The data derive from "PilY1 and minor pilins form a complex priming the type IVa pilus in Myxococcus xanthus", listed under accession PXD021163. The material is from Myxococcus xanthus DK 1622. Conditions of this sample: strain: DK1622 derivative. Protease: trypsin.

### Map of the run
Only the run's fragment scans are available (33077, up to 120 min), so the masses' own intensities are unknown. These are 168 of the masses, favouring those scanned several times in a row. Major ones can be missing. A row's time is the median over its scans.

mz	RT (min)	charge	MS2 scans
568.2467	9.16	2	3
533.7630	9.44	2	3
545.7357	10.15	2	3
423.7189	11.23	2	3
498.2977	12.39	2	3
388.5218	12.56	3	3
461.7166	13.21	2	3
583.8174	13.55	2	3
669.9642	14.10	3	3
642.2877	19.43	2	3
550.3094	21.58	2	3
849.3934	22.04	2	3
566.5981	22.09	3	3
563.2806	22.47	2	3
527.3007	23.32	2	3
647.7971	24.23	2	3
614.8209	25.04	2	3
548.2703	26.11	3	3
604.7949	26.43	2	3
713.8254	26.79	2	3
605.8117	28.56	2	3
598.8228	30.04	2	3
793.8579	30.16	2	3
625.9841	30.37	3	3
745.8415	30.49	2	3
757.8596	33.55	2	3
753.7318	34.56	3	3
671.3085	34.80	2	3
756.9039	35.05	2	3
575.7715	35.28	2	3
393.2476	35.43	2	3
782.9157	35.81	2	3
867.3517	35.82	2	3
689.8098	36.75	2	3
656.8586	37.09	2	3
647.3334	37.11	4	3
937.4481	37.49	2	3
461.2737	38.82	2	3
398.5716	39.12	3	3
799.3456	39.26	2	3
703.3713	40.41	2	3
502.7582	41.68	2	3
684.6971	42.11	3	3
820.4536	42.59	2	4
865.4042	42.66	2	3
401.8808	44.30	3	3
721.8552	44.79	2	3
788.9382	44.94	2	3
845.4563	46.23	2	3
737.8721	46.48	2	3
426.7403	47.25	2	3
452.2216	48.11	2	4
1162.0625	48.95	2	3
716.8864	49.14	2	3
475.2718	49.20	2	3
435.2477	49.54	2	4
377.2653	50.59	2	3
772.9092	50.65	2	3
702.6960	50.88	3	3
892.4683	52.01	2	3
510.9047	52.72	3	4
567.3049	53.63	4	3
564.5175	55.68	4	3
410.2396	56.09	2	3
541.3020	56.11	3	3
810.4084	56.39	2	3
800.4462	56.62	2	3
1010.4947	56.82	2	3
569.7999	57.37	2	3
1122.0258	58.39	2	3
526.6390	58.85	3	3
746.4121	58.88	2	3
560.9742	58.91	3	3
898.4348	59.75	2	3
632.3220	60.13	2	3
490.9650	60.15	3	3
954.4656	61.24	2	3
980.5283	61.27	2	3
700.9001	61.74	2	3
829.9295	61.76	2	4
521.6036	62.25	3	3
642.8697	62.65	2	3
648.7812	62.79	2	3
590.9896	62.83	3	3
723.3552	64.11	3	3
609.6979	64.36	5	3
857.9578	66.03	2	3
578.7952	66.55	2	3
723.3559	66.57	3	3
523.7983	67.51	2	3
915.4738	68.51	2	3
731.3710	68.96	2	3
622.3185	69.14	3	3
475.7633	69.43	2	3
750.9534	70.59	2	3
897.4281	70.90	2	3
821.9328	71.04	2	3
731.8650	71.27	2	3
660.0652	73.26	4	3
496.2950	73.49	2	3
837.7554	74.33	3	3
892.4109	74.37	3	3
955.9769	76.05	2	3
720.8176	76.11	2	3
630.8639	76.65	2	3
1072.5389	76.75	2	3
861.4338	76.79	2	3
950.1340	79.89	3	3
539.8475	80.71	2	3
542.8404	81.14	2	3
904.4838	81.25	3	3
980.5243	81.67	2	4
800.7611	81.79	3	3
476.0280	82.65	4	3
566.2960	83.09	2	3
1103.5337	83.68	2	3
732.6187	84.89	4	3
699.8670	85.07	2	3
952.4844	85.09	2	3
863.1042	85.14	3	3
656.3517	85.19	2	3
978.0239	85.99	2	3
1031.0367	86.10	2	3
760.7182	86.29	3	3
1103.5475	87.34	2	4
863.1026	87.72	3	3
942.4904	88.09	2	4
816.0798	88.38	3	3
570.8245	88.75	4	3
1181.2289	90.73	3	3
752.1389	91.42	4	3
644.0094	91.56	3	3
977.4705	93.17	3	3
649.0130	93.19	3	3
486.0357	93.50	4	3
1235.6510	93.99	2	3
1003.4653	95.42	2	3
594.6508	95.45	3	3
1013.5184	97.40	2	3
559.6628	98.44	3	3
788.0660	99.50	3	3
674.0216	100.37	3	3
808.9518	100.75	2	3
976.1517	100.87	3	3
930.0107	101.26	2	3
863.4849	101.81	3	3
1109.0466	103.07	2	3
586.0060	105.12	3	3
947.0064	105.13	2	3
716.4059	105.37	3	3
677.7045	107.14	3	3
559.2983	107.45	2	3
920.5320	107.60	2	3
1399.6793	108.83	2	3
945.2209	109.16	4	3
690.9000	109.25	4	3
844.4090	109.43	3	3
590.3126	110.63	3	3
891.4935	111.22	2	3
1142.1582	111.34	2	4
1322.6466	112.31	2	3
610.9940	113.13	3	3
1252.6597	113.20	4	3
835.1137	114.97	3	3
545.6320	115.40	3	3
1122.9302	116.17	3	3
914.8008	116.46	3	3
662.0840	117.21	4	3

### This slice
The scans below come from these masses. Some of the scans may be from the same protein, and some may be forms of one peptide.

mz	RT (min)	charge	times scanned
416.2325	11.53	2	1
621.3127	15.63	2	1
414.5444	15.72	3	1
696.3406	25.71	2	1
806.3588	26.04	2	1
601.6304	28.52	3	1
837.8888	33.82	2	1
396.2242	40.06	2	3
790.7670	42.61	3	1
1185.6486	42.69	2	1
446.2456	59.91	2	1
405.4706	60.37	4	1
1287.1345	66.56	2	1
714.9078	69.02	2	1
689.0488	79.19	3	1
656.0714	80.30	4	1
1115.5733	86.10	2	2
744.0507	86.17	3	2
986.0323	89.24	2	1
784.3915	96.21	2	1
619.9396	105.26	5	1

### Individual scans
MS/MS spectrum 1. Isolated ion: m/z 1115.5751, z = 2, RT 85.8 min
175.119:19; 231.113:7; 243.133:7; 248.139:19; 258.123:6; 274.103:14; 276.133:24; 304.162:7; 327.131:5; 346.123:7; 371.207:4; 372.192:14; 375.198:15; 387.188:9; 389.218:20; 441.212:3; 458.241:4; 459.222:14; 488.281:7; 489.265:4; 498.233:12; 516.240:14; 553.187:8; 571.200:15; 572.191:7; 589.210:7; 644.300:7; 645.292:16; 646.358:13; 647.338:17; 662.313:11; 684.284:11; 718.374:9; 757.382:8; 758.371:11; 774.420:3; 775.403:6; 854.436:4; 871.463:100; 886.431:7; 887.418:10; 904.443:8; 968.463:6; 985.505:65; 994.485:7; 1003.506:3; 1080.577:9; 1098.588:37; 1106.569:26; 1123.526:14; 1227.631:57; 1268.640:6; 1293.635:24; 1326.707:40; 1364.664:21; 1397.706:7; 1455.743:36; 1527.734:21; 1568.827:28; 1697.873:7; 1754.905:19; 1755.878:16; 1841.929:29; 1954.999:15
Rank 1: QFLSGELEVELNPQGTLAER
ID confidence: 99%
Protein: 3-oxoacid CoA-transferase family, subunit A (MXAN_3790, Q1D5V1)
Ions assigned: y1 (175.12) | internal EL (243.13) | a2 (248.14) | b2-H2O (258.12) | internal SGE (274.10) | b2 (276.13) | y2 (304.16) | b3-H2O (371.21) | b3-NH3 (372.19) | y3 (375.20) | internal LSGE (387.19) | b3 (389.22) | b4-H2O (458.24) | b4-NH3 (459.22) | y4 (488.28) | b5-NH3 (516.24) | b6-H2O (644.30) | b6-NH3 (645.29) | y6 (646.36) | b6 (662.31) | b7-H2O (757.38) | b7-NH3 (758.37) | y7 (774.42) | b7 (775.40) | y8-NH3 (854.44) | y8 (871.46) | b8-H2O (886.43) | b8-NH3 (887.42) | b8 (904.44) | y9 (985.51) | b9 (1003.51) | y10-H2O (1080.58) | y10 (1098.59) | precursor-H2O(2+) (1106.57) | y11 (1227.63) | y12 (1326.71) | y13 (1455.74) | y14 (1568.83) | y15 (1697.87) | y16 (1754.91) | y17 (1841.93) | y18 (1955.00)

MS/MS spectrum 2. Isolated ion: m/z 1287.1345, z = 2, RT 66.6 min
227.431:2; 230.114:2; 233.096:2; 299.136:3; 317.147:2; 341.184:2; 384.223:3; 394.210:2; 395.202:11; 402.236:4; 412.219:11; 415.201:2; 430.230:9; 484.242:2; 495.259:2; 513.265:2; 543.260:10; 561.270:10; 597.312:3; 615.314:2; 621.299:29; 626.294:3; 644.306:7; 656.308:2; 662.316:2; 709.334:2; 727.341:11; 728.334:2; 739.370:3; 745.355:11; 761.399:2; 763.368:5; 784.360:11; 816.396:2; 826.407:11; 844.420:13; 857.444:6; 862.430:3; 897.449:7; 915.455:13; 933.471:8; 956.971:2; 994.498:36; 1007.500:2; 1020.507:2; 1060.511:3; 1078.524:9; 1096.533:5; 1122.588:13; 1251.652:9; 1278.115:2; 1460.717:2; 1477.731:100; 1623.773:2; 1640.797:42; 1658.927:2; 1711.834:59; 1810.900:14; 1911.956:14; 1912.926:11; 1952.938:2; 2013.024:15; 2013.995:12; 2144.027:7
Rank 1: TGASLMTTVAYPEEKPIYPEGYR
ID confidence: 99%
Protein: NADH-quinone oxidoreductase subunit I (nuoI, Q1D8T0)
Ions assigned: b3 (230.11) | internal MT (233.10) | b4-H2O (299.14) | b4 (317.15) | y3 (395.20) | a5 (402.24) | b5-H2O (412.22) | b5 (430.23) | internal PEEK (484.24) | b6-H2O (543.26) | b6 (561.27) | y5 (621.30) | b7-H2O (644.31) | b7 (662.32) | y12(2+) (739.37) | b8-H2O (745.36) | b8 (763.37) | y6 (784.36) | b9-H2O (844.42) | b9 (862.43) | y7 (897.45) | b10-H2O (915.46) | b10 (933.47) | y8 (994.50) | b11-H2O (1078.52) | b11 (1096.53) | y9 (1122.59) | y10 (1251.65) | precursor-H2O(2+) (1278.12) | y12-NH3 (1460.72) | y12 (1477.73) | y13-NH3 (1623.77) | y13 (1640.80) | y14 (1711.83) | y15 (1810.90) | y16 (1911.96) | b18 (1952.94) | y17 (2013.02) | y18 (2144.03)

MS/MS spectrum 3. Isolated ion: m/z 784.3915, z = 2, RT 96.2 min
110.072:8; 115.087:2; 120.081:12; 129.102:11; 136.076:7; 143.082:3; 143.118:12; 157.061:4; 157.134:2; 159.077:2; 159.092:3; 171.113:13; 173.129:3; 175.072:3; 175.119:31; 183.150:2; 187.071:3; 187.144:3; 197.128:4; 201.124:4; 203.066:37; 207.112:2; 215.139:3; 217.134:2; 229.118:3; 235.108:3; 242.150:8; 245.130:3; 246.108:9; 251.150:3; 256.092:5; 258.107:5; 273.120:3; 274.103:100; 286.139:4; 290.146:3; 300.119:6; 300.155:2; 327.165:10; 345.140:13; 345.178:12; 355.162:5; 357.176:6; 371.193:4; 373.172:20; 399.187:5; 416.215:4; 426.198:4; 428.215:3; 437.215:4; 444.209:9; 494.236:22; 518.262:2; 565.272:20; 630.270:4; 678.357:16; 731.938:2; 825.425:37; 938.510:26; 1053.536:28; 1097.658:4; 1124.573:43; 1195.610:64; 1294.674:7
Rank 1: SDAVAADIFLAGFDR
ID confidence: 99%
Protein: MotA/TolQ/ExbB proton channel family protein (MXAN_4669, Q1D3D8)
Ions assigned: internal AA-CO (115.09) | F immonium (120.08) | internal AA (143.08) | internal AV-CO (143.12) | internal DA-CO (159.08) | internal AV (171.11) | a2 (175.07) | y1 (175.12) | internal DA (187.07) | internal DI-CO (201.12) | b2 (203.07) | internal DI (229.12) | internal AVA (242.15) | a3 (246.11) | b3-H2O (256.09) | internal AAD (258.11) | y2-NH3 (273.12) | b3 (274.10) | internal DAV (286.14) | y2 (290.15) | internal ADI (300.16) | a4 (345.18) | b4-H2O (355.16) | internal DAVA (357.18) | internal AADI (371.19) | b4 (373.17) | a5 (416.22) | b5-H2O (426.20) | y3 (437.22) | b5 (444.21) | y4 (494.24) | y9-H2O(2+) (518.26) | y5 (565.27) | b7 (630.27) | y6 (678.36) | y7 (825.43) | y8 (938.51) | y9 (1053.54) | y10 (1124.57) | y11 (1195.61) | y12 (1294.67)

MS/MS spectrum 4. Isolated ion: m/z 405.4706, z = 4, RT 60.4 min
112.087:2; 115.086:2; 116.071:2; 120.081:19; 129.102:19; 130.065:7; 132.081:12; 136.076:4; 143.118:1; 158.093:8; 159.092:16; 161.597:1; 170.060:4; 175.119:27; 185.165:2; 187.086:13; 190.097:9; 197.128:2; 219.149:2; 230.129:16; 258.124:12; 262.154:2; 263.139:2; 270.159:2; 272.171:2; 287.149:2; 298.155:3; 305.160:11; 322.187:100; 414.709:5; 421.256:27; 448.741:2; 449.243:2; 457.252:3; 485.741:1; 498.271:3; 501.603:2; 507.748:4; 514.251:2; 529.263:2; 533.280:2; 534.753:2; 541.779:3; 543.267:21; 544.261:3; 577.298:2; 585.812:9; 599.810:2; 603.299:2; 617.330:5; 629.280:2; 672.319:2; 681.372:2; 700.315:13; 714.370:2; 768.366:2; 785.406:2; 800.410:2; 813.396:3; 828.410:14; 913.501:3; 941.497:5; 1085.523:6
Rank 1: AWKADRWGNLVFR
ID confidence: 99%
Protein: 3-oxoacid CoA-transferase family, subunit A (MXAN_3790, Q1D5V1)
Ions assigned: R-NH3 immonium (112.09) | F immonium (120.08) | y1-NH3 (158.09) | W immonium (159.09) | y2(2+) (161.60) | y1 (175.12) | a2 (230.13) | b2 (258.12) | y2-NH3 (305.16) | y2 (322.19) | y3 (421.26) | b4 (457.25) | internal RWGN (514.25) | b9-NH3(2+) (534.75) | b9(2+) (543.27) | b10(2+) (599.81) | y10(2+) (617.33) | y11(2+) (681.37) | b12-NH3(2+) (714.37) | b9 (1085.52)

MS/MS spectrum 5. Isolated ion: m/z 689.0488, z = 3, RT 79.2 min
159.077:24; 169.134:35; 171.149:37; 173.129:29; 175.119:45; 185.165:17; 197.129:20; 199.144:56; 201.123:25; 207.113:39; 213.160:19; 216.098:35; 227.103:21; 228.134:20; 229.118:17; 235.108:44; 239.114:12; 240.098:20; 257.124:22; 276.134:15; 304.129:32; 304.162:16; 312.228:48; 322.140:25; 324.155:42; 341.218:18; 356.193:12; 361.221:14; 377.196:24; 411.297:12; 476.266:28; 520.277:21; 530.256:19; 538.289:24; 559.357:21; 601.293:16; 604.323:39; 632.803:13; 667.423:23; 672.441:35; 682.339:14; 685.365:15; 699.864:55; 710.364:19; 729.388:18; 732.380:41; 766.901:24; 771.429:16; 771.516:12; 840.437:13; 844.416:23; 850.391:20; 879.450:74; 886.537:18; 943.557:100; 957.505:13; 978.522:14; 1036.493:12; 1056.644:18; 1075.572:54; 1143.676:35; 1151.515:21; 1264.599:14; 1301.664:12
Rank 1: VVLVQQPPEPVFQQVAMR
ID confidence: 99%
Protein: FHA domain protein (MXAN_6382, Q1CYL7)
Ions assigned: a2 (171.15) | y1 (175.12) | b2 (199.14) | b3 (312.23) | internal PPE (324.16) | internal LVQ (341.22) | internal VQQ (356.19) | y3 (377.20) | b4 (411.30) | y4 (476.27) | internal PPEPV (520.28) | y9(2+) (538.29) | y5 (604.32) | y12(2+) (699.86) | y6 (732.38) | y7 (879.45) | y8 (978.52) | y9 (1075.57) | y11 (1301.66)
Likely interfering peptide: QQSFLVVLDSVDDTSKER [z=3] - b2 (257.12) | y2 (304.16) | y7 (850.39) | y9 (1036.49) | y10 (1151.52) | y11 (1264.60)

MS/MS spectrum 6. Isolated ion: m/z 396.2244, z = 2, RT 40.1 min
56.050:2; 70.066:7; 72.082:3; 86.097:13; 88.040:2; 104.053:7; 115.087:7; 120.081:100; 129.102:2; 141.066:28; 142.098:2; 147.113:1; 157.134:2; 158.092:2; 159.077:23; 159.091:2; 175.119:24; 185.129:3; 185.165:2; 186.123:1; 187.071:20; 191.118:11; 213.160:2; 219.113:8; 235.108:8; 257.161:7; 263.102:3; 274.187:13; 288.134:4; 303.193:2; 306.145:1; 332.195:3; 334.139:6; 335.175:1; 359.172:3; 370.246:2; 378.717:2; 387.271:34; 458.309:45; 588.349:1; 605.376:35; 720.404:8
Rank 1: ADFAIVR
ID confidence: 99%
Protein: 3-oxoacid CoA-transferase family, subunit A (MXAN_3790, Q1D5V1)
Ions assigned: V immonium (72.08) | L/I immonium (86.10) | D immonium (88.04) | F immonium (120.08) | internal AI-CO (157.13) | y1-NH3 (158.09) | a2 (159.08) | y1 (175.12) | internal AI (185.13) | internal IV-CO (185.17) | b2 (187.07) | internal FA-CO (191.12) | internal IV (213.16) | internal FA (219.11) | internal DF-CO (235.11) | y2-NH3 (257.16) | internal DF (263.10) | y2 (274.19) | y5(2+) (303.19) | a3 (306.15) | internal FAI (332.20) | b3 (334.14) | y3-NH3 (370.25) | y3 (387.27) | y4 (458.31) | y5-NH3 (588.35) | y5 (605.38) | y6 (720.40)

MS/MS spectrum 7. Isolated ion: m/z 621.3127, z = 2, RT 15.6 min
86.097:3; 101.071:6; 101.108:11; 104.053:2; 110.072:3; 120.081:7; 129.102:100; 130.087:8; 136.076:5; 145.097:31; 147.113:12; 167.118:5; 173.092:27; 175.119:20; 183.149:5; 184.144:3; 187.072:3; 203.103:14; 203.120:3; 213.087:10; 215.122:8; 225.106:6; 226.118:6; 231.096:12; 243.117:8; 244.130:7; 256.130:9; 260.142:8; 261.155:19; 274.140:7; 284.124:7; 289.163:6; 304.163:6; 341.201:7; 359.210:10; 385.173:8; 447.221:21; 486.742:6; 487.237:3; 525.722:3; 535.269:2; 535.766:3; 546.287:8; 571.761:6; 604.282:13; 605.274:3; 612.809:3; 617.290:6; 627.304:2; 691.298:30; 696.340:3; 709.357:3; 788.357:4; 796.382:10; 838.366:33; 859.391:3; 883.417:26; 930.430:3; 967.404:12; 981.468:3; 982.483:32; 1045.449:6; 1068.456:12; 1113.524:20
Rank 1: KMVSSYVGENK
ID confidence: 99%
Protein: 3-oxoacid CoA-transferase family, subunit A (MXAN_3790, Q1D5V1)
Ions assigned: a1 (101.11) | M immonium (104.05) | y1-H2O (129.10) | y1-NH3 (130.09) | Y immonium (136.08) | y1 (147.11) | b2-NH3 (243.12) | y2-NH3 (244.13) | internal VSS-H2O (256.13) | b2 (260.14) | y2 (261.16) | internal VSS (274.14) | b3-H2O (341.20) | b3 (359.21) | y4 (447.22) | y5 (546.29) | b6 (696.34) | y6 (709.36) | y7 (796.38) | y8 (883.42) | b9 (981.47) | y9 (982.48) | y10 (1113.52)
Likely interfering peptide: VPDAAGNPTDER [z=2] - y1 (175.12) | y2 (304.16) | y5 (617.29) | y7 (788.36) | y8 (859.39) | y9 (930.43) | y10 (1045.45)

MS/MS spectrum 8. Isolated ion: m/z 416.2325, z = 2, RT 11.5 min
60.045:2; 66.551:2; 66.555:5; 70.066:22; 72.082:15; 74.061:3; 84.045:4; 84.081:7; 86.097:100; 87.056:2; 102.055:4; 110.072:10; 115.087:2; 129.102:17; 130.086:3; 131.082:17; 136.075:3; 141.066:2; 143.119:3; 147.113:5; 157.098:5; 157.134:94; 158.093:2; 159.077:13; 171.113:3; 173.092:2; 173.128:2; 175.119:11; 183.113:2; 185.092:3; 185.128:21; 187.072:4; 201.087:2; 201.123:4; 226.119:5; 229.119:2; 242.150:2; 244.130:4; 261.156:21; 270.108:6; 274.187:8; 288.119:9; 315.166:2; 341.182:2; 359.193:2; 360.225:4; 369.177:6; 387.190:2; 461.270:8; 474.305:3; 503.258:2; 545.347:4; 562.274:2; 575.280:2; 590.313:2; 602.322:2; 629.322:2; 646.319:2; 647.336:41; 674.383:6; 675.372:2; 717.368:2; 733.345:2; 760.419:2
Rank 1: ALGETVNK
ID confidence: 99%
Protein: MotA/TolQ/ExbB proton channel family protein (MXAN_4669, Q1D3D8)
Ions assigned: V immonium (72.08) | T immonium (74.06) | E-H2O immonium (84.05) | K-NH3 immonium (84.08) | L/I immonium (86.10) | N immonium (87.06) | E immonium (102.06) | y1-H2O (129.10) | y1-NH3 (130.09) | internal LG-CO (143.12) | y1 (147.11) | a2 (157.13) | internal GE-CO (159.08) | internal LG (171.11) | internal TV-CO (173.13) | internal TV-H2O (183.11) | b2 (185.13) | internal GE (187.07) | internal TV (201.12) | b3 (242.15) | y2-NH3 (244.13) | y2 (261.16) | internal GET-H2O (270.11) | internal GET (288.12) | y6-H2O(2+) (315.17) | y3 (360.23) | internal GETV (387.19) | y4 (461.27) | y5 (590.31) | y6-H2O (629.32) | y6 (647.34) | y7 (760.42)

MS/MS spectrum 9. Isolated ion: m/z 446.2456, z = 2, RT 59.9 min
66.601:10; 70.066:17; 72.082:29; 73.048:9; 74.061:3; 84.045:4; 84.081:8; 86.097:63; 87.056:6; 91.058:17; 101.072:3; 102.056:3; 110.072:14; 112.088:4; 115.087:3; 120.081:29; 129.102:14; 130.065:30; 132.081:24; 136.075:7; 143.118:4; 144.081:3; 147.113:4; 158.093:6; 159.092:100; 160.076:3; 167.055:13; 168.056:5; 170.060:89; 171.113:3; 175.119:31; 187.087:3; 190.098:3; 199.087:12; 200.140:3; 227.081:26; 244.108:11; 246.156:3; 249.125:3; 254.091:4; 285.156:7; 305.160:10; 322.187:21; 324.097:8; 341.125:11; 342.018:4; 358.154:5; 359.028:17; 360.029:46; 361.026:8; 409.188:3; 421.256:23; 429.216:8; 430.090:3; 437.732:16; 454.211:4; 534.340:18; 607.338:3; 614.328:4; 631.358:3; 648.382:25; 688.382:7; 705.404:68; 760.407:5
Against scan 4, this peptide measures about 727.38 Da lighter. Shared peaks include scan 4's y1, y2 and y3. Shifted by that mass: that scan's b9 to 358.15 (b3 here).
Rank 1: WGNLVFR
ID confidence: 99%
Protein: 3-oxoacid CoA-transferase family, subunit A (MXAN_3790, Q1D5V1)
Ions assigned: V immonium (72.08) | L/I immonium (86.10) | N immonium (87.06) | R-NH3 immonium (112.09) | F immonium (120.08) | y1-NH3 (158.09) | W immonium (159.09) | y1 (175.12) | b2 (244.11) | internal GNL (285.16) | y2-NH3 (305.16) | y2 (322.19) | b3-NH3 (341.13) | b3 (358.15) | y3 (421.26) | precursor-NH3(2+) (437.73) | b4-NH3 (454.21) | y4 (534.34) | y5-NH3 (631.36) | y5 (648.38) | y6-NH3 (688.38) | y6 (705.40)

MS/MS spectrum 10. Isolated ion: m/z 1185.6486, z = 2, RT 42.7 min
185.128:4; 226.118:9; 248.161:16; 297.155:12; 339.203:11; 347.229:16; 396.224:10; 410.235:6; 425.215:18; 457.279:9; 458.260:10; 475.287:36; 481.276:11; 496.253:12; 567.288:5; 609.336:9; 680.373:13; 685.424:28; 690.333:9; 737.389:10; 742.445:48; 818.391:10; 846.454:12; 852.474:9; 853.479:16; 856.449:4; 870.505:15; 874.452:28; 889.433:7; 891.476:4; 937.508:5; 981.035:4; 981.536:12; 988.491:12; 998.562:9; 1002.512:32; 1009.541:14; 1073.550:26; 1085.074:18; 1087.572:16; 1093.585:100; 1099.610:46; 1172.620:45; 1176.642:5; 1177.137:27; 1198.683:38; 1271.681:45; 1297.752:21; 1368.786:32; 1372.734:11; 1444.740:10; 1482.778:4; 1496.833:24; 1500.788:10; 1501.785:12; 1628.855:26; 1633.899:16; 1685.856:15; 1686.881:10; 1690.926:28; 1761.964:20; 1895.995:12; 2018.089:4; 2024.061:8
Rank 1: ALPAGAQAGHQAVVTQQGPIQVTK
ID confidence: 99%
Protein: NADH-quinone oxidoreductase subunit I (nuoI, Q1D8T0)
Ions assigned: b2 (185.13) | internal PAG (226.12) | y2 (248.16) | internal PAGA (297.16) | internal PIQ (339.20) | y3 (347.23) | internal QGPI (396.22) | b5 (410.24) | internal PAGAQ (425.22) | y4-H2O (457.28) | y4-NH3 (458.26) | y4 (475.29) | b6 (481.28) | internal PAGAQA (496.25) | b7 (609.34) | b8 (680.37) | y6 (685.42) | b9 (737.39) | y7 (742.45) | a10 (846.45) | y8-NH3 (853.48) | b10-H2O (856.45) | y8 (870.51) | b10 (874.45) | y19(2+) (981.04) | y9-NH3 (981.54) | y9 (998.56) | b11 (1002.51) | y20(2+) (1009.54) | b12 (1073.55) | y22-NH3(2+) (1085.07) | y22(2+) (1093.59) | y10 (1099.61) | b13 (1172.62) | precursor-H2O(2+) (1176.64) | precursor-NH3(2+) (1177.14) | y11 (1198.68) | b14 (1271.68) | y12 (1297.75) | y13 (1368.79) | b15 (1372.73) | b16-H2O (1482.78) | y14 (1496.83) | b16 (1500.79) | b16+i (1501.79) | b17 (1628.86) | y15 (1633.90) | b18 (1685.86) | y16 (1690.93) | y17 (1761.96) | b20 (1896.00) | y20 (2018.09) | b21 (2024.06)

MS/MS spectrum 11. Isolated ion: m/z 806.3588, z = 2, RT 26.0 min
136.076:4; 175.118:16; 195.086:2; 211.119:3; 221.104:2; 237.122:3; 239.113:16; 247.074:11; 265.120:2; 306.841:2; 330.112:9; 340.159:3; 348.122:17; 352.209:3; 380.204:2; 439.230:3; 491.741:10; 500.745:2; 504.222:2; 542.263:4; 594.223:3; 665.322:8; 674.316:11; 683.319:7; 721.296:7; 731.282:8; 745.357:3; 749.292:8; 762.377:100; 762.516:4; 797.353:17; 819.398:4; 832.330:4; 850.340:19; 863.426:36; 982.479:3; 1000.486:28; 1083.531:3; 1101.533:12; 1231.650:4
Rank 1: MDTYTHTPPEYTR
ID confidence: 99%
Protein: NADH-quinone oxidoreductase subunit I (nuoI, Q1D8T0)
Ions assigned: Y immonium (136.08) | y1 (175.12) | internal TH-CO (211.12) | internal TH-H2O (221.10) | internal TY-CO (237.12) | internal TH (239.11) | b2 (247.07) | internal TY (265.12) | b3-H2O (330.11) | internal THT (340.16) | b3 (348.12) | y3 (439.23) | y8-H2O(2+) (491.74) | y8(2+) (500.75) | y9-H2O(2+) (542.26) | b5-H2O (594.22) | y5 (665.32) | y11-H2O(2+) (674.32) | y11(2+) (683.32) | a6 (721.30) | b6-H2O (731.28) | y6-NH3 (745.36) | b6 (749.29) | y6 (762.38) | precursor-H2O(2+) (797.35) | b7-H2O (832.33) | b7 (850.34) | y7 (863.43) | y8-H2O (982.48) | y8 (1000.49) | y9-H2O (1083.53) | y9 (1101.53)

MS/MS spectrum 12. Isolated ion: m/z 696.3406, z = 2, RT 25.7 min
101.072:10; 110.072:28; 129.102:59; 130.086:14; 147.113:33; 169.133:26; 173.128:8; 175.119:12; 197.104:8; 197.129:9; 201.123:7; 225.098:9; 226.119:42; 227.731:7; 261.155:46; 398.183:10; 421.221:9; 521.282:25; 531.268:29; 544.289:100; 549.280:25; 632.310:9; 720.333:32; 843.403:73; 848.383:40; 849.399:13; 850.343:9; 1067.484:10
Rank 1: GAPVSHPSDPWNK
ID confidence: 99%
Protein: NADH-quinone oxidoreductase subunit I (nuoI, Q1D8T0)
Ions assigned: a2 (101.07) | H immonium (110.07) | y1-H2O (129.10) | y1-NH3 (130.09) | y1 (147.11) | internal PV-CO (169.13) | internal SH-CO (197.10) | internal PV (197.13) | internal SH (225.10) | b3 (226.12) | y2 (261.16) | internal PWN (398.18) | internal PVSH (421.22) | a6 (521.28) | b6-H2O (531.27) | y4 (544.29) | b6 (549.28) | y11(2+) (632.31) | y7 (843.40) | b9 (848.38) | y9 (1067.48)

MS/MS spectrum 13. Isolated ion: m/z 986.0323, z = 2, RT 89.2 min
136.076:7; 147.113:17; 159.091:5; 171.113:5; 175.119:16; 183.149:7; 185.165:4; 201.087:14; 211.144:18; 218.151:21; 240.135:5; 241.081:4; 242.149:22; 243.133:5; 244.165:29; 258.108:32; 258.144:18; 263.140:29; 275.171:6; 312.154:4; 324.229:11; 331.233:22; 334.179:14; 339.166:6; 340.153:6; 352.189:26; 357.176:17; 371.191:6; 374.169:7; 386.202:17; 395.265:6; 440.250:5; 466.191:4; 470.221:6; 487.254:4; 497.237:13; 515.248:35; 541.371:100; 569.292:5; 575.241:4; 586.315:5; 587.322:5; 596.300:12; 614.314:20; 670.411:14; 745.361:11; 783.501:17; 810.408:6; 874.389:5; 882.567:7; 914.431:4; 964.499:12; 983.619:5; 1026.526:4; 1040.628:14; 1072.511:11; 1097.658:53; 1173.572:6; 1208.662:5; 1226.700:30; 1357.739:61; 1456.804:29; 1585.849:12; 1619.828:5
Rank 1: SGIQEVMEGGTVLEPIIAK
ID confidence: 99%
Protein: DNA-binding response regulator, LuxR family (MXAN_3711, Q1D626)
Ions assigned: y1 (147.11) | internal GI (171.11) | internal PI-CO (183.15) | internal PI (211.14) | y2 (218.15) | b3-H2O (240.14) | internal IQ (242.15) | internal LE (243.13) | internal QE (258.11) | b3 (258.14) | internal PII (324.23) | y3 (331.23) | internal QEV-H2O (339.17) | internal QEV (357.18) | internal IQE (371.19) | b4 (386.20) | internal PIIA (395.27) | a5 (487.25) | b5-H2O (497.24) | b5 (515.25) | y5 (541.37) | b6-H2O (596.30) | b6 (614.31) | y6 (670.41) | b7 (745.36) | y7 (783.50) | b8 (874.39) | y8 (882.57) | y9 (983.62) | y10 (1040.63) | y11 (1097.66) | y12 (1226.70) | y13 (1357.74) | y14 (1456.80) | y15 (1585.85)

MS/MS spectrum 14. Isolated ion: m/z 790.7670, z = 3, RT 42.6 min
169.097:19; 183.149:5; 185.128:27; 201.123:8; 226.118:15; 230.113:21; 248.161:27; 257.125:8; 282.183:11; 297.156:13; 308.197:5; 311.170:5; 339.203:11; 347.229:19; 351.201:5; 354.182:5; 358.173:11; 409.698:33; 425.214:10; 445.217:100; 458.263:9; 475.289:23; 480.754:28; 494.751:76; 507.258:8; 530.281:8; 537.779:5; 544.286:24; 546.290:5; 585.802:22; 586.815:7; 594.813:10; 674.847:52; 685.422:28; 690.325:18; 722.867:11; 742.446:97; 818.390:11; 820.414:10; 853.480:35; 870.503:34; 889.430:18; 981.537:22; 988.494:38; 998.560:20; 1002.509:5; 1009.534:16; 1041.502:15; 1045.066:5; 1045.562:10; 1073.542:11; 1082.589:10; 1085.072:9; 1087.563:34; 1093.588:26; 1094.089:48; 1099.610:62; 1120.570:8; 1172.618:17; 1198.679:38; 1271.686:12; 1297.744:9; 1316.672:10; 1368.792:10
The same neutral mass as scan 10, at another charge and at about the same time. Shared peaks include that scan's y8, y9, y10, y11, y12, y13, y20(2+) and y22(2+).
Rank 1: ALPAGAQAGHQAVVTQQGPIQVTK
ID confidence: 99%
Protein: NADH-quinone oxidoreductase subunit I (nuoI, Q1D8T0)
Ions assigned: internal PA (169.10) | b2 (185.13) | internal VT (201.12) | internal PAG (226.12) | internal TQ (230.11) | y2 (248.16) | internal QQ (257.13) | b3 (282.18) | internal PAGA (297.16) | internal PIQ (339.20) | y3 (347.23) | internal TQQ (358.17) | internal PAGAQ (425.21) | y4-NH3 (458.26) | y4 (475.29) | b13(2+) (586.82) | y6 (685.42) | y7 (742.45) | y8-NH3 (853.48) | y8 (870.50) | y9-NH3 (981.54) | y9 (998.56) | b11 (1002.51) | y20(2+) (1009.53) | y21(2+) (1045.07) | y21(2+)+i (1045.56) | b12 (1073.54) | y10-NH3 (1082.59) | y22-NH3(2+) (1085.07) | y22(2+) (1093.59) | y22(2+)+i (1094.09) | y10 (1099.61) | b13 (1172.62) | y11 (1198.68) | b14 (1271.69) | y12 (1297.74) | y13 (1368.79)

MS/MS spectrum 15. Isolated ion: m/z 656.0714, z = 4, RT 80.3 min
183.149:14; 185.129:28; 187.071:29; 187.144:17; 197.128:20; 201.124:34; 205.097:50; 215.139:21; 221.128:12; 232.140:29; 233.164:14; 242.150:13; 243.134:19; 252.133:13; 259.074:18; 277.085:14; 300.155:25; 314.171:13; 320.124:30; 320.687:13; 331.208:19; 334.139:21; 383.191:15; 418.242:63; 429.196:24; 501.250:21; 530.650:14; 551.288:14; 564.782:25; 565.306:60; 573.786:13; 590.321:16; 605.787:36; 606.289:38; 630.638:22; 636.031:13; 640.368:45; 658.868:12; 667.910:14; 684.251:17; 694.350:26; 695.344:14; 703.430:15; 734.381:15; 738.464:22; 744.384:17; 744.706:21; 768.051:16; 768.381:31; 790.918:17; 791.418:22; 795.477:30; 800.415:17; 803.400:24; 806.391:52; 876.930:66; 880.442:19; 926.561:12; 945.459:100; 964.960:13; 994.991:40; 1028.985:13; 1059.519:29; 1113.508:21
Rank 1: GFDALEVHFLRPETEGEEFSVGR
ID confidence: 99%
Protein: FHA domain protein (MXAN_6382, Q1CYL7)
Ions assigned: internal AL (185.13) | internal DA (187.07) | b2 (205.10) | internal LE-CO (215.14) | y2 (232.14) | internal LE (243.13) | internal DAL (300.16) | internal ALE (314.17) | b3 (320.12) | y3 (331.21) | internal FDA (334.14) | y4 (418.24) | internal DALE (429.20) | y5 (565.31) | y16(3+) (630.64) | y6 (694.35) | y19(3+) (744.38) | y20(3+) (768.05) | y20(3+)+i (768.38) | y14(2+) (803.40) | y21(3+) (806.39) | y15(2+) (876.93) | y16(2+) (945.46) | y17(2+) (994.99) | b18(2+) (1028.99) | y18(2+) (1059.52)

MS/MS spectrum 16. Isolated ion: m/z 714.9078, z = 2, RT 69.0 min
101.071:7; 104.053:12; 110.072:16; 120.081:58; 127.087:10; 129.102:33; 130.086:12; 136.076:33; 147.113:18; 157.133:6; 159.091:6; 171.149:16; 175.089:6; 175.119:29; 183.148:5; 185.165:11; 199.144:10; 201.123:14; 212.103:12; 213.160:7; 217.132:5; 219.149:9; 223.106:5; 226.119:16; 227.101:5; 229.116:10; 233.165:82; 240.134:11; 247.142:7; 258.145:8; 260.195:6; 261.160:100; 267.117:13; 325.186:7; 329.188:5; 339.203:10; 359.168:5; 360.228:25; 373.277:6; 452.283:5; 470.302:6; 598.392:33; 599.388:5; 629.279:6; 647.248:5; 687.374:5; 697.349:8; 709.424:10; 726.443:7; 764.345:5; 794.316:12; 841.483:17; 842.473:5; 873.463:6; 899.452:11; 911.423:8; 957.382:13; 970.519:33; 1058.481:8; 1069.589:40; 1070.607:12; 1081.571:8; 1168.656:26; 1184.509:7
Rank 1: IFVVEDQPQLLK
ID confidence: 99%
Protein: DNA-binding response regulator, LuxR family (MXAN_3711, Q1D626)
Ions assigned: Q immonium (101.07) | F immonium (120.08) | y1-H2O (129.10) | y1-NH3 (130.09) | y1 (147.11) | internal VV-CO (171.15) | internal VV (199.14) | internal VE-CO (201.12) | internal FV-CO (219.15) | internal QP (226.12) | internal VE (229.12) | a2 (233.17) | internal FV (247.14) | y2 (260.20) | b2 (261.16) | internal PQL (339.20) | b3 (360.23) | y3 (373.28) | internal PQLL (452.28) | y5 (598.39) | y6-NH3 (709.42) | y6 (726.44) | y7 (841.48) | y8 (970.52) | y9 (1069.59) | y10 (1168.66)

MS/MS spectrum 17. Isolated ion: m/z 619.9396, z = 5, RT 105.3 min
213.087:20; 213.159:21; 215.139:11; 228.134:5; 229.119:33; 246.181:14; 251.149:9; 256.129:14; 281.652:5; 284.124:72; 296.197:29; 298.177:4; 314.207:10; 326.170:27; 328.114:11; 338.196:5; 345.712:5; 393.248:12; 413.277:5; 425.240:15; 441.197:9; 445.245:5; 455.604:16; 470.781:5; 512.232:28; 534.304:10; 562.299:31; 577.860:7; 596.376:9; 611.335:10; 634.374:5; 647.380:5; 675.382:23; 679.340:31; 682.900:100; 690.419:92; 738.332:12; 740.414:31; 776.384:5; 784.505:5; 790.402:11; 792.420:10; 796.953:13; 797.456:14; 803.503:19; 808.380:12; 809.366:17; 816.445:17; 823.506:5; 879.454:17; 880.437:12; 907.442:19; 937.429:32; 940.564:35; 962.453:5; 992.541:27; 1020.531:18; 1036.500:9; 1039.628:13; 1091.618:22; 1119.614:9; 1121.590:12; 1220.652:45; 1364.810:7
Rank 1: VTIVEAEHIVEPGELDPDLVHIPSIFVK
ID confidence: 99%
Protein: 3-oxoacid CoA-transferase family, subunit A (MXAN_3790, Q1D5V1)
Ions assigned: internal DP (213.09) | internal IV (213.16) | internal TI (215.14) | internal VE (229.12) | y2 (246.18) | internal HI (251.15) | internal EPG (284.12) | b3-H2O (296.20) | internal IPS (298.18) | b3 (314.21) | internal VEP (326.17) | internal DPD (328.11) | y6(2+) (345.71) | y3 (393.25) | b4 (413.28) | internal PDLV (425.24) | internal LDPD (441.20) | internal PSIF (445.25) | y12(3+) (455.60) | y8(2+) (470.78) | internal PGELD (512.23) | internal PDLVH (562.30) | y11(2+) (634.37) | internal PDLVHI (675.38) | y12(2+) (682.90) | y6 (690.42) | y13(2+) (740.41) | y14(2+) (796.95) | y14(2+)+i (797.46) | y7 (803.50) | b8 (879.45) | y8 (940.56) | b9 (992.54) | y9 (1039.63) | b10 (1091.62) | b11 (1220.65) | y12 (1364.81)

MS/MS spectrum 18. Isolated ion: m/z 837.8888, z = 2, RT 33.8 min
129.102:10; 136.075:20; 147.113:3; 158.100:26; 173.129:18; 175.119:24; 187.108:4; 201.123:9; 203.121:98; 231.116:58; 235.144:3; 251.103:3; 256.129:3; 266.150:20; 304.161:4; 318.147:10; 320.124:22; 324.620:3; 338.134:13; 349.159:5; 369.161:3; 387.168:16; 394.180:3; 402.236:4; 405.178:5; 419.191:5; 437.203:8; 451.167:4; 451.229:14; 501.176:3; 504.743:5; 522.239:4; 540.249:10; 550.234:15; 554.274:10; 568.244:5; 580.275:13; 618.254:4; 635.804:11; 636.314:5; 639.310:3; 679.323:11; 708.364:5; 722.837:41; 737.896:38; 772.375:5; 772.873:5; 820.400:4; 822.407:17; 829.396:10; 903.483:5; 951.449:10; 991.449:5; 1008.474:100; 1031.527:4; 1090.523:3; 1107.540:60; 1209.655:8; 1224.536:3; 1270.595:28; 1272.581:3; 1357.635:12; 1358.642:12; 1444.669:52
Rank 1: MVSSYVGENKEFER
ID confidence: 90%
Protein: 3-oxoacid CoA-transferase family, subunit A (MXAN_3790, Q1D5V1)
Ions assigned: Y immonium (136.08) | y1 (175.12) | internal VS (187.11) | a2 (203.12) | b2 (231.12) | internal SY (251.10) | y2 (304.16) | b3 (318.15) | internal SSY-H2O (320.12) | internal SSY (338.13) | b4-H2O (387.17) | b4 (405.18) | internal VSSY (437.20) | y3 (451.23) | y8(2+) (504.74) | a5 (540.25) | b5-H2O (550.23) | y9(2+) (554.27) | b5 (568.24) | y4 (580.28) | y10(2+) (635.80) | y11(2+) (679.32) | y5 (708.36) | y12(2+) (722.84) | y13(2+) (772.38) | y13(2+)+i (772.87) | y6 (822.41) | y7 (951.45) | y8-NH3 (991.45) | y8 (1008.47) | y9-NH3 (1090.52) | y9 (1107.54) | b11 (1224.54) | y10 (1270.60) | y11 (1357.64) | y11+i (1358.64) | y12 (1444.67)

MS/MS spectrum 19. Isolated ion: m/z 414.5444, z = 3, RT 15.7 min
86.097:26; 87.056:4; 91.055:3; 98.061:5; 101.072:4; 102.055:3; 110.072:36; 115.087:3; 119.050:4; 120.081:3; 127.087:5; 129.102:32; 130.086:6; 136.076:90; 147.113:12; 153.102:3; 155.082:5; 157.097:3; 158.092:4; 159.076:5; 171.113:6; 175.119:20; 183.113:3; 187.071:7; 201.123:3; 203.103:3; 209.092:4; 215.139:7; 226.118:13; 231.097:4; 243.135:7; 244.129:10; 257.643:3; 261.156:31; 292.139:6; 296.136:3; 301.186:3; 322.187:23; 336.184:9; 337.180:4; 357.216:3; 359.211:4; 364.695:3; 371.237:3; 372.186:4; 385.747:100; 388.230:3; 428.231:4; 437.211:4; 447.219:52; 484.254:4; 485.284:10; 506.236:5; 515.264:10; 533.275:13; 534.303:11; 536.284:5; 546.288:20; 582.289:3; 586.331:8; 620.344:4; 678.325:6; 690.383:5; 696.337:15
Same neutral mass as scan 7, at another charge and at about the same time. The peaks in common include that scan's b3, b6, y1, y2, y4 and y5.
Rank 1: KMVSSYVGENK
ID confidence: 99%
Protein: 3-oxoacid CoA-transferase family, subunit A (MXAN_3790, Q1D5V1)
Ions assigned: N immonium (87.06) | E immonium (102.06) | y1-H2O (129.10) | y1-NH3 (130.09) | Y immonium (136.08) | y1 (147.11) | y2-NH3 (244.13) | y2 (261.16) | b3 (359.21) | y3-H2O (372.19) | b4-H2O (428.23) | y4 (447.22) | b5-H2O (515.26) | b5 (533.28) | y5 (546.29) | b6-H2O (678.33) | b6 (696.34)

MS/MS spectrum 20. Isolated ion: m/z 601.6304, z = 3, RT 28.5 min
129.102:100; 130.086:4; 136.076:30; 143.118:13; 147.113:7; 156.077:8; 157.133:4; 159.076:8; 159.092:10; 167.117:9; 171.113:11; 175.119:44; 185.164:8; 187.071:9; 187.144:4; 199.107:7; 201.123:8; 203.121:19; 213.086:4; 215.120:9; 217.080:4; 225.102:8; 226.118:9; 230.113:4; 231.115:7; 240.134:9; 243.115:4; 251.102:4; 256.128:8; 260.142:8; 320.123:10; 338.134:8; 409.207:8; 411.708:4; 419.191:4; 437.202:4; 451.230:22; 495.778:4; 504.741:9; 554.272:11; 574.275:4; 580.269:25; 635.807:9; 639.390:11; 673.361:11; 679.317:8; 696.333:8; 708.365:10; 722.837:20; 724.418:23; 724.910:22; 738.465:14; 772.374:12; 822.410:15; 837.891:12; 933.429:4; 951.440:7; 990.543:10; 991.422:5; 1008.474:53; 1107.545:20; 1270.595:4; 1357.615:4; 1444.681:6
Relative to scan 18, this peptide measures about 128.11 Da heavier. Shared peaks include that scan's y9(2+), y10, y10(2+), y11, y11(2+), y12, y12(2+) and y13(2+). Shifted by that mass: scan 18's b5 to 696.33 (b6 here).
Rank 1: KMVSSYVGENKEFER
ID confidence: 99%
Protein: 3-oxoacid CoA-transferase family, subunit A (MXAN_3790, Q1D5V1)
Ions assigned: Y immonium (136.08) | internal GE-CO (159.08) | y1 (175.12) | internal GE (187.07) | internal MV-CO (203.12) | y3(2+) (226.12) | internal MV (231.12) | b2-NH3 (243.12) | internal SY (251.10) | b2 (260.14) | internal SSY-H2O (320.12) | internal SSY (338.13) | y6(2+) (411.71) | internal VSSY (437.20) | y3 (451.23) | y8(2+) (504.74) | y9(2+) (554.27) | y4 (580.27) | y10(2+) (635.81) | y11(2+) (679.32) | b6 (696.33) | y5 (708.37) | y12(2+) (722.84) | y13(2+) (772.37) | y6 (822.41) | y14(2+) (837.89) | y7-H2O (933.43) | y7 (951.44) | y8 (1008.47) | y9 (1107.55) | y10 (1270.60) | y11 (1357.62) | y12 (1444.68)

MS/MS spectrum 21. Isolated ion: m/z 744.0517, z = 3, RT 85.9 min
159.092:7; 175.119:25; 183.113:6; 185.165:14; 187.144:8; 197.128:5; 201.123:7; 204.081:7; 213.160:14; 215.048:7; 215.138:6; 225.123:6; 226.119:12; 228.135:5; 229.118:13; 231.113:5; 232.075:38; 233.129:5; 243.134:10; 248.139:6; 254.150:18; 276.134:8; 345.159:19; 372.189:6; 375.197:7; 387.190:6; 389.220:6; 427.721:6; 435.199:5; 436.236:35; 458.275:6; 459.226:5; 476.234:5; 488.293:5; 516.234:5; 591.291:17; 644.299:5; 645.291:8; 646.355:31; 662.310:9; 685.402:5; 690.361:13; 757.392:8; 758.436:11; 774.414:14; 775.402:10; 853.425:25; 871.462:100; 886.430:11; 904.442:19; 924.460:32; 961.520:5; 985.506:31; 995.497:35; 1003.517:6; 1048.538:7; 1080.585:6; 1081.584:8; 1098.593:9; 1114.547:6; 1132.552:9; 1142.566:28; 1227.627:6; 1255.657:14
The same neutral mass as scan 1, in a different charge state and at about the same time. The peaks in common include that scan's y1, y3, y6, y7, y8, y9, y10 and y11.
Rank 1: QFLSGELEVELNPQGTLAER
ID confidence: 99%
Protein: 3-oxoacid CoA-transferase family, subunit A (MXAN_3790, Q1D5V1)
Ions assigned: y1 (175.12) | internal LS-H2O (183.11) | internal TL-CO (187.14) | internal TL-H2O (197.13) | internal LS (201.12) | internal TL (215.14) | internal EL-H2O (225.12) | internal PQ (226.12) | internal LN (228.14) | internal EV (229.12) | internal EL (243.13) | a2 (248.14) | b2 (276.13) | b3-NH3 (372.19) | y3 (375.20) | internal LSGE (387.19) | b3 (389.22) | y8-NH3(2+) (427.72) | y8(2+) (436.24) | b4-NH3 (459.23) | b6-H2O (644.30) | b6-NH3 (645.29) | y6 (646.36) | b6 (662.31) | b7-H2O (757.39) | y7 (774.41) | b7 (775.40) | y8 (871.46) | b8-H2O (886.43) | b8 (904.44) | y9 (985.51) | b9 (1003.52) | y10-H2O (1080.59) | y10-NH3 (1081.58) | y10 (1098.59) | b10-H2O (1114.55) | b10 (1132.55) | y11 (1227.63)

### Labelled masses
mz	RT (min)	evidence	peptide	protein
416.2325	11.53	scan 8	ALGETVNK	MotA/TolQ/ExbB proton channel family protein (Q1D3D8)
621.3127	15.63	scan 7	KMVSSYVGENK	3-oxoacid CoA-transferase family, subunit A (Q1D5V1)
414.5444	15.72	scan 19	KMVSSYVGENK	3-oxoacid CoA-transferase family, subunit A (Q1D5V1)
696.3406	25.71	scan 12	GAPVSHPSDPWNK	nuoI
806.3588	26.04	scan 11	MDTYTHTPPEYTR	nuoI
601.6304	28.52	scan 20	KMVSSYVGENKEFER	3-oxoacid CoA-transferase family, subunit A (Q1D5V1)
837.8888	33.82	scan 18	MVSSYVGENKEFER	3-oxoacid CoA-transferase family, subunit A (Q1D5V1)
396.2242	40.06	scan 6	ADFAIVR	3-oxoacid CoA-transferase family, subunit A (Q1D5V1)
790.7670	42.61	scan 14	ALPAGAQAGHQAVVTQQGPIQVTK	nuoI
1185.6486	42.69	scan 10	ALPAGAQAGHQAVVTQQGPIQVTK	nuoI
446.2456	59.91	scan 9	WGNLVFR	3-oxoacid CoA-transferase family, subunit A (Q1D5V1)
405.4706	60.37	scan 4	AWKADRWGNLVFR	3-oxoacid CoA-transferase family, subunit A (Q1D5V1)
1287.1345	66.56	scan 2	TGASLMTTVAYPEEKPIYPEGYR	nuoI
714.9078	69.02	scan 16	IFVVEDQPQLLK	DNA-binding response regulator, LuxR family (Q1D626)
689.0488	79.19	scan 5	VVLVQQPPEPVFQQVAMR	FHA domain protein (Q1CYL7)
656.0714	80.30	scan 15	GFDALEVHFLRPETEGEEFSVGR	FHA domain protein (Q1CYL7)
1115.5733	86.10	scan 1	QFLSGELEVELNPQGTLAER	3-oxoacid CoA-transferase family, subunit A (Q1D5V1)
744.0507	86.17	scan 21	QFLSGELEVELNPQGTLAER	3-oxoacid CoA-transferase family, subunit A (Q1D5V1)
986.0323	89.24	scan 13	SGIQEVMEGGTVLEPIIAK	DNA-binding response regulator, LuxR family (Q1D626)
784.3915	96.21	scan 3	SDAVAADIFLAGFDR	MotA/TolQ/ExbB proton channel family protein (Q1D3D8)
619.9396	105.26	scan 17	VTIVEAEHIVEPGELDPDLVHIPSIFVK	3-oxoacid CoA-transferase family, subunit A (Q1D5V1)

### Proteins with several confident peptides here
- Scans 1, 4, 6, 7, 9, 17, 18, 19, 20 and 21: 8 peptides of 3-oxoacid CoA-transferase family, subunit A (MXAN_3790, Q1D5V1). These scans cover residues 72-106, 149-168 and 184-211 of its 232 residues.
- Scans 2, 10, 11, 12 and 14: 4 peptides of NADH-quinone oxidoreductase subunit I (nuoI, Q1D8T0). These scans cover residues 51-73, 153-165, 178-190 and 228-251 of its 254 residues.
- Scans 3 and 8: 2 peptides of MotA/TolQ/ExbB proton channel family protein (MXAN_4669, Q1D3D8). These scans cover residues 47-54 and 71-85 of its 240 residues.
- Scans 5 and 15: 2 peptides of FHA domain protein (MXAN_6382, Q1CYL7). These scans cover residues 25-42 and 67-89 of its 177 residues.
- Scans 13 and 16: 2 peptides of DNA-binding response regulator, LuxR family (MXAN_3711, Q1D626). These scans cover residues 8-19 and 117-135 of its 223 residues.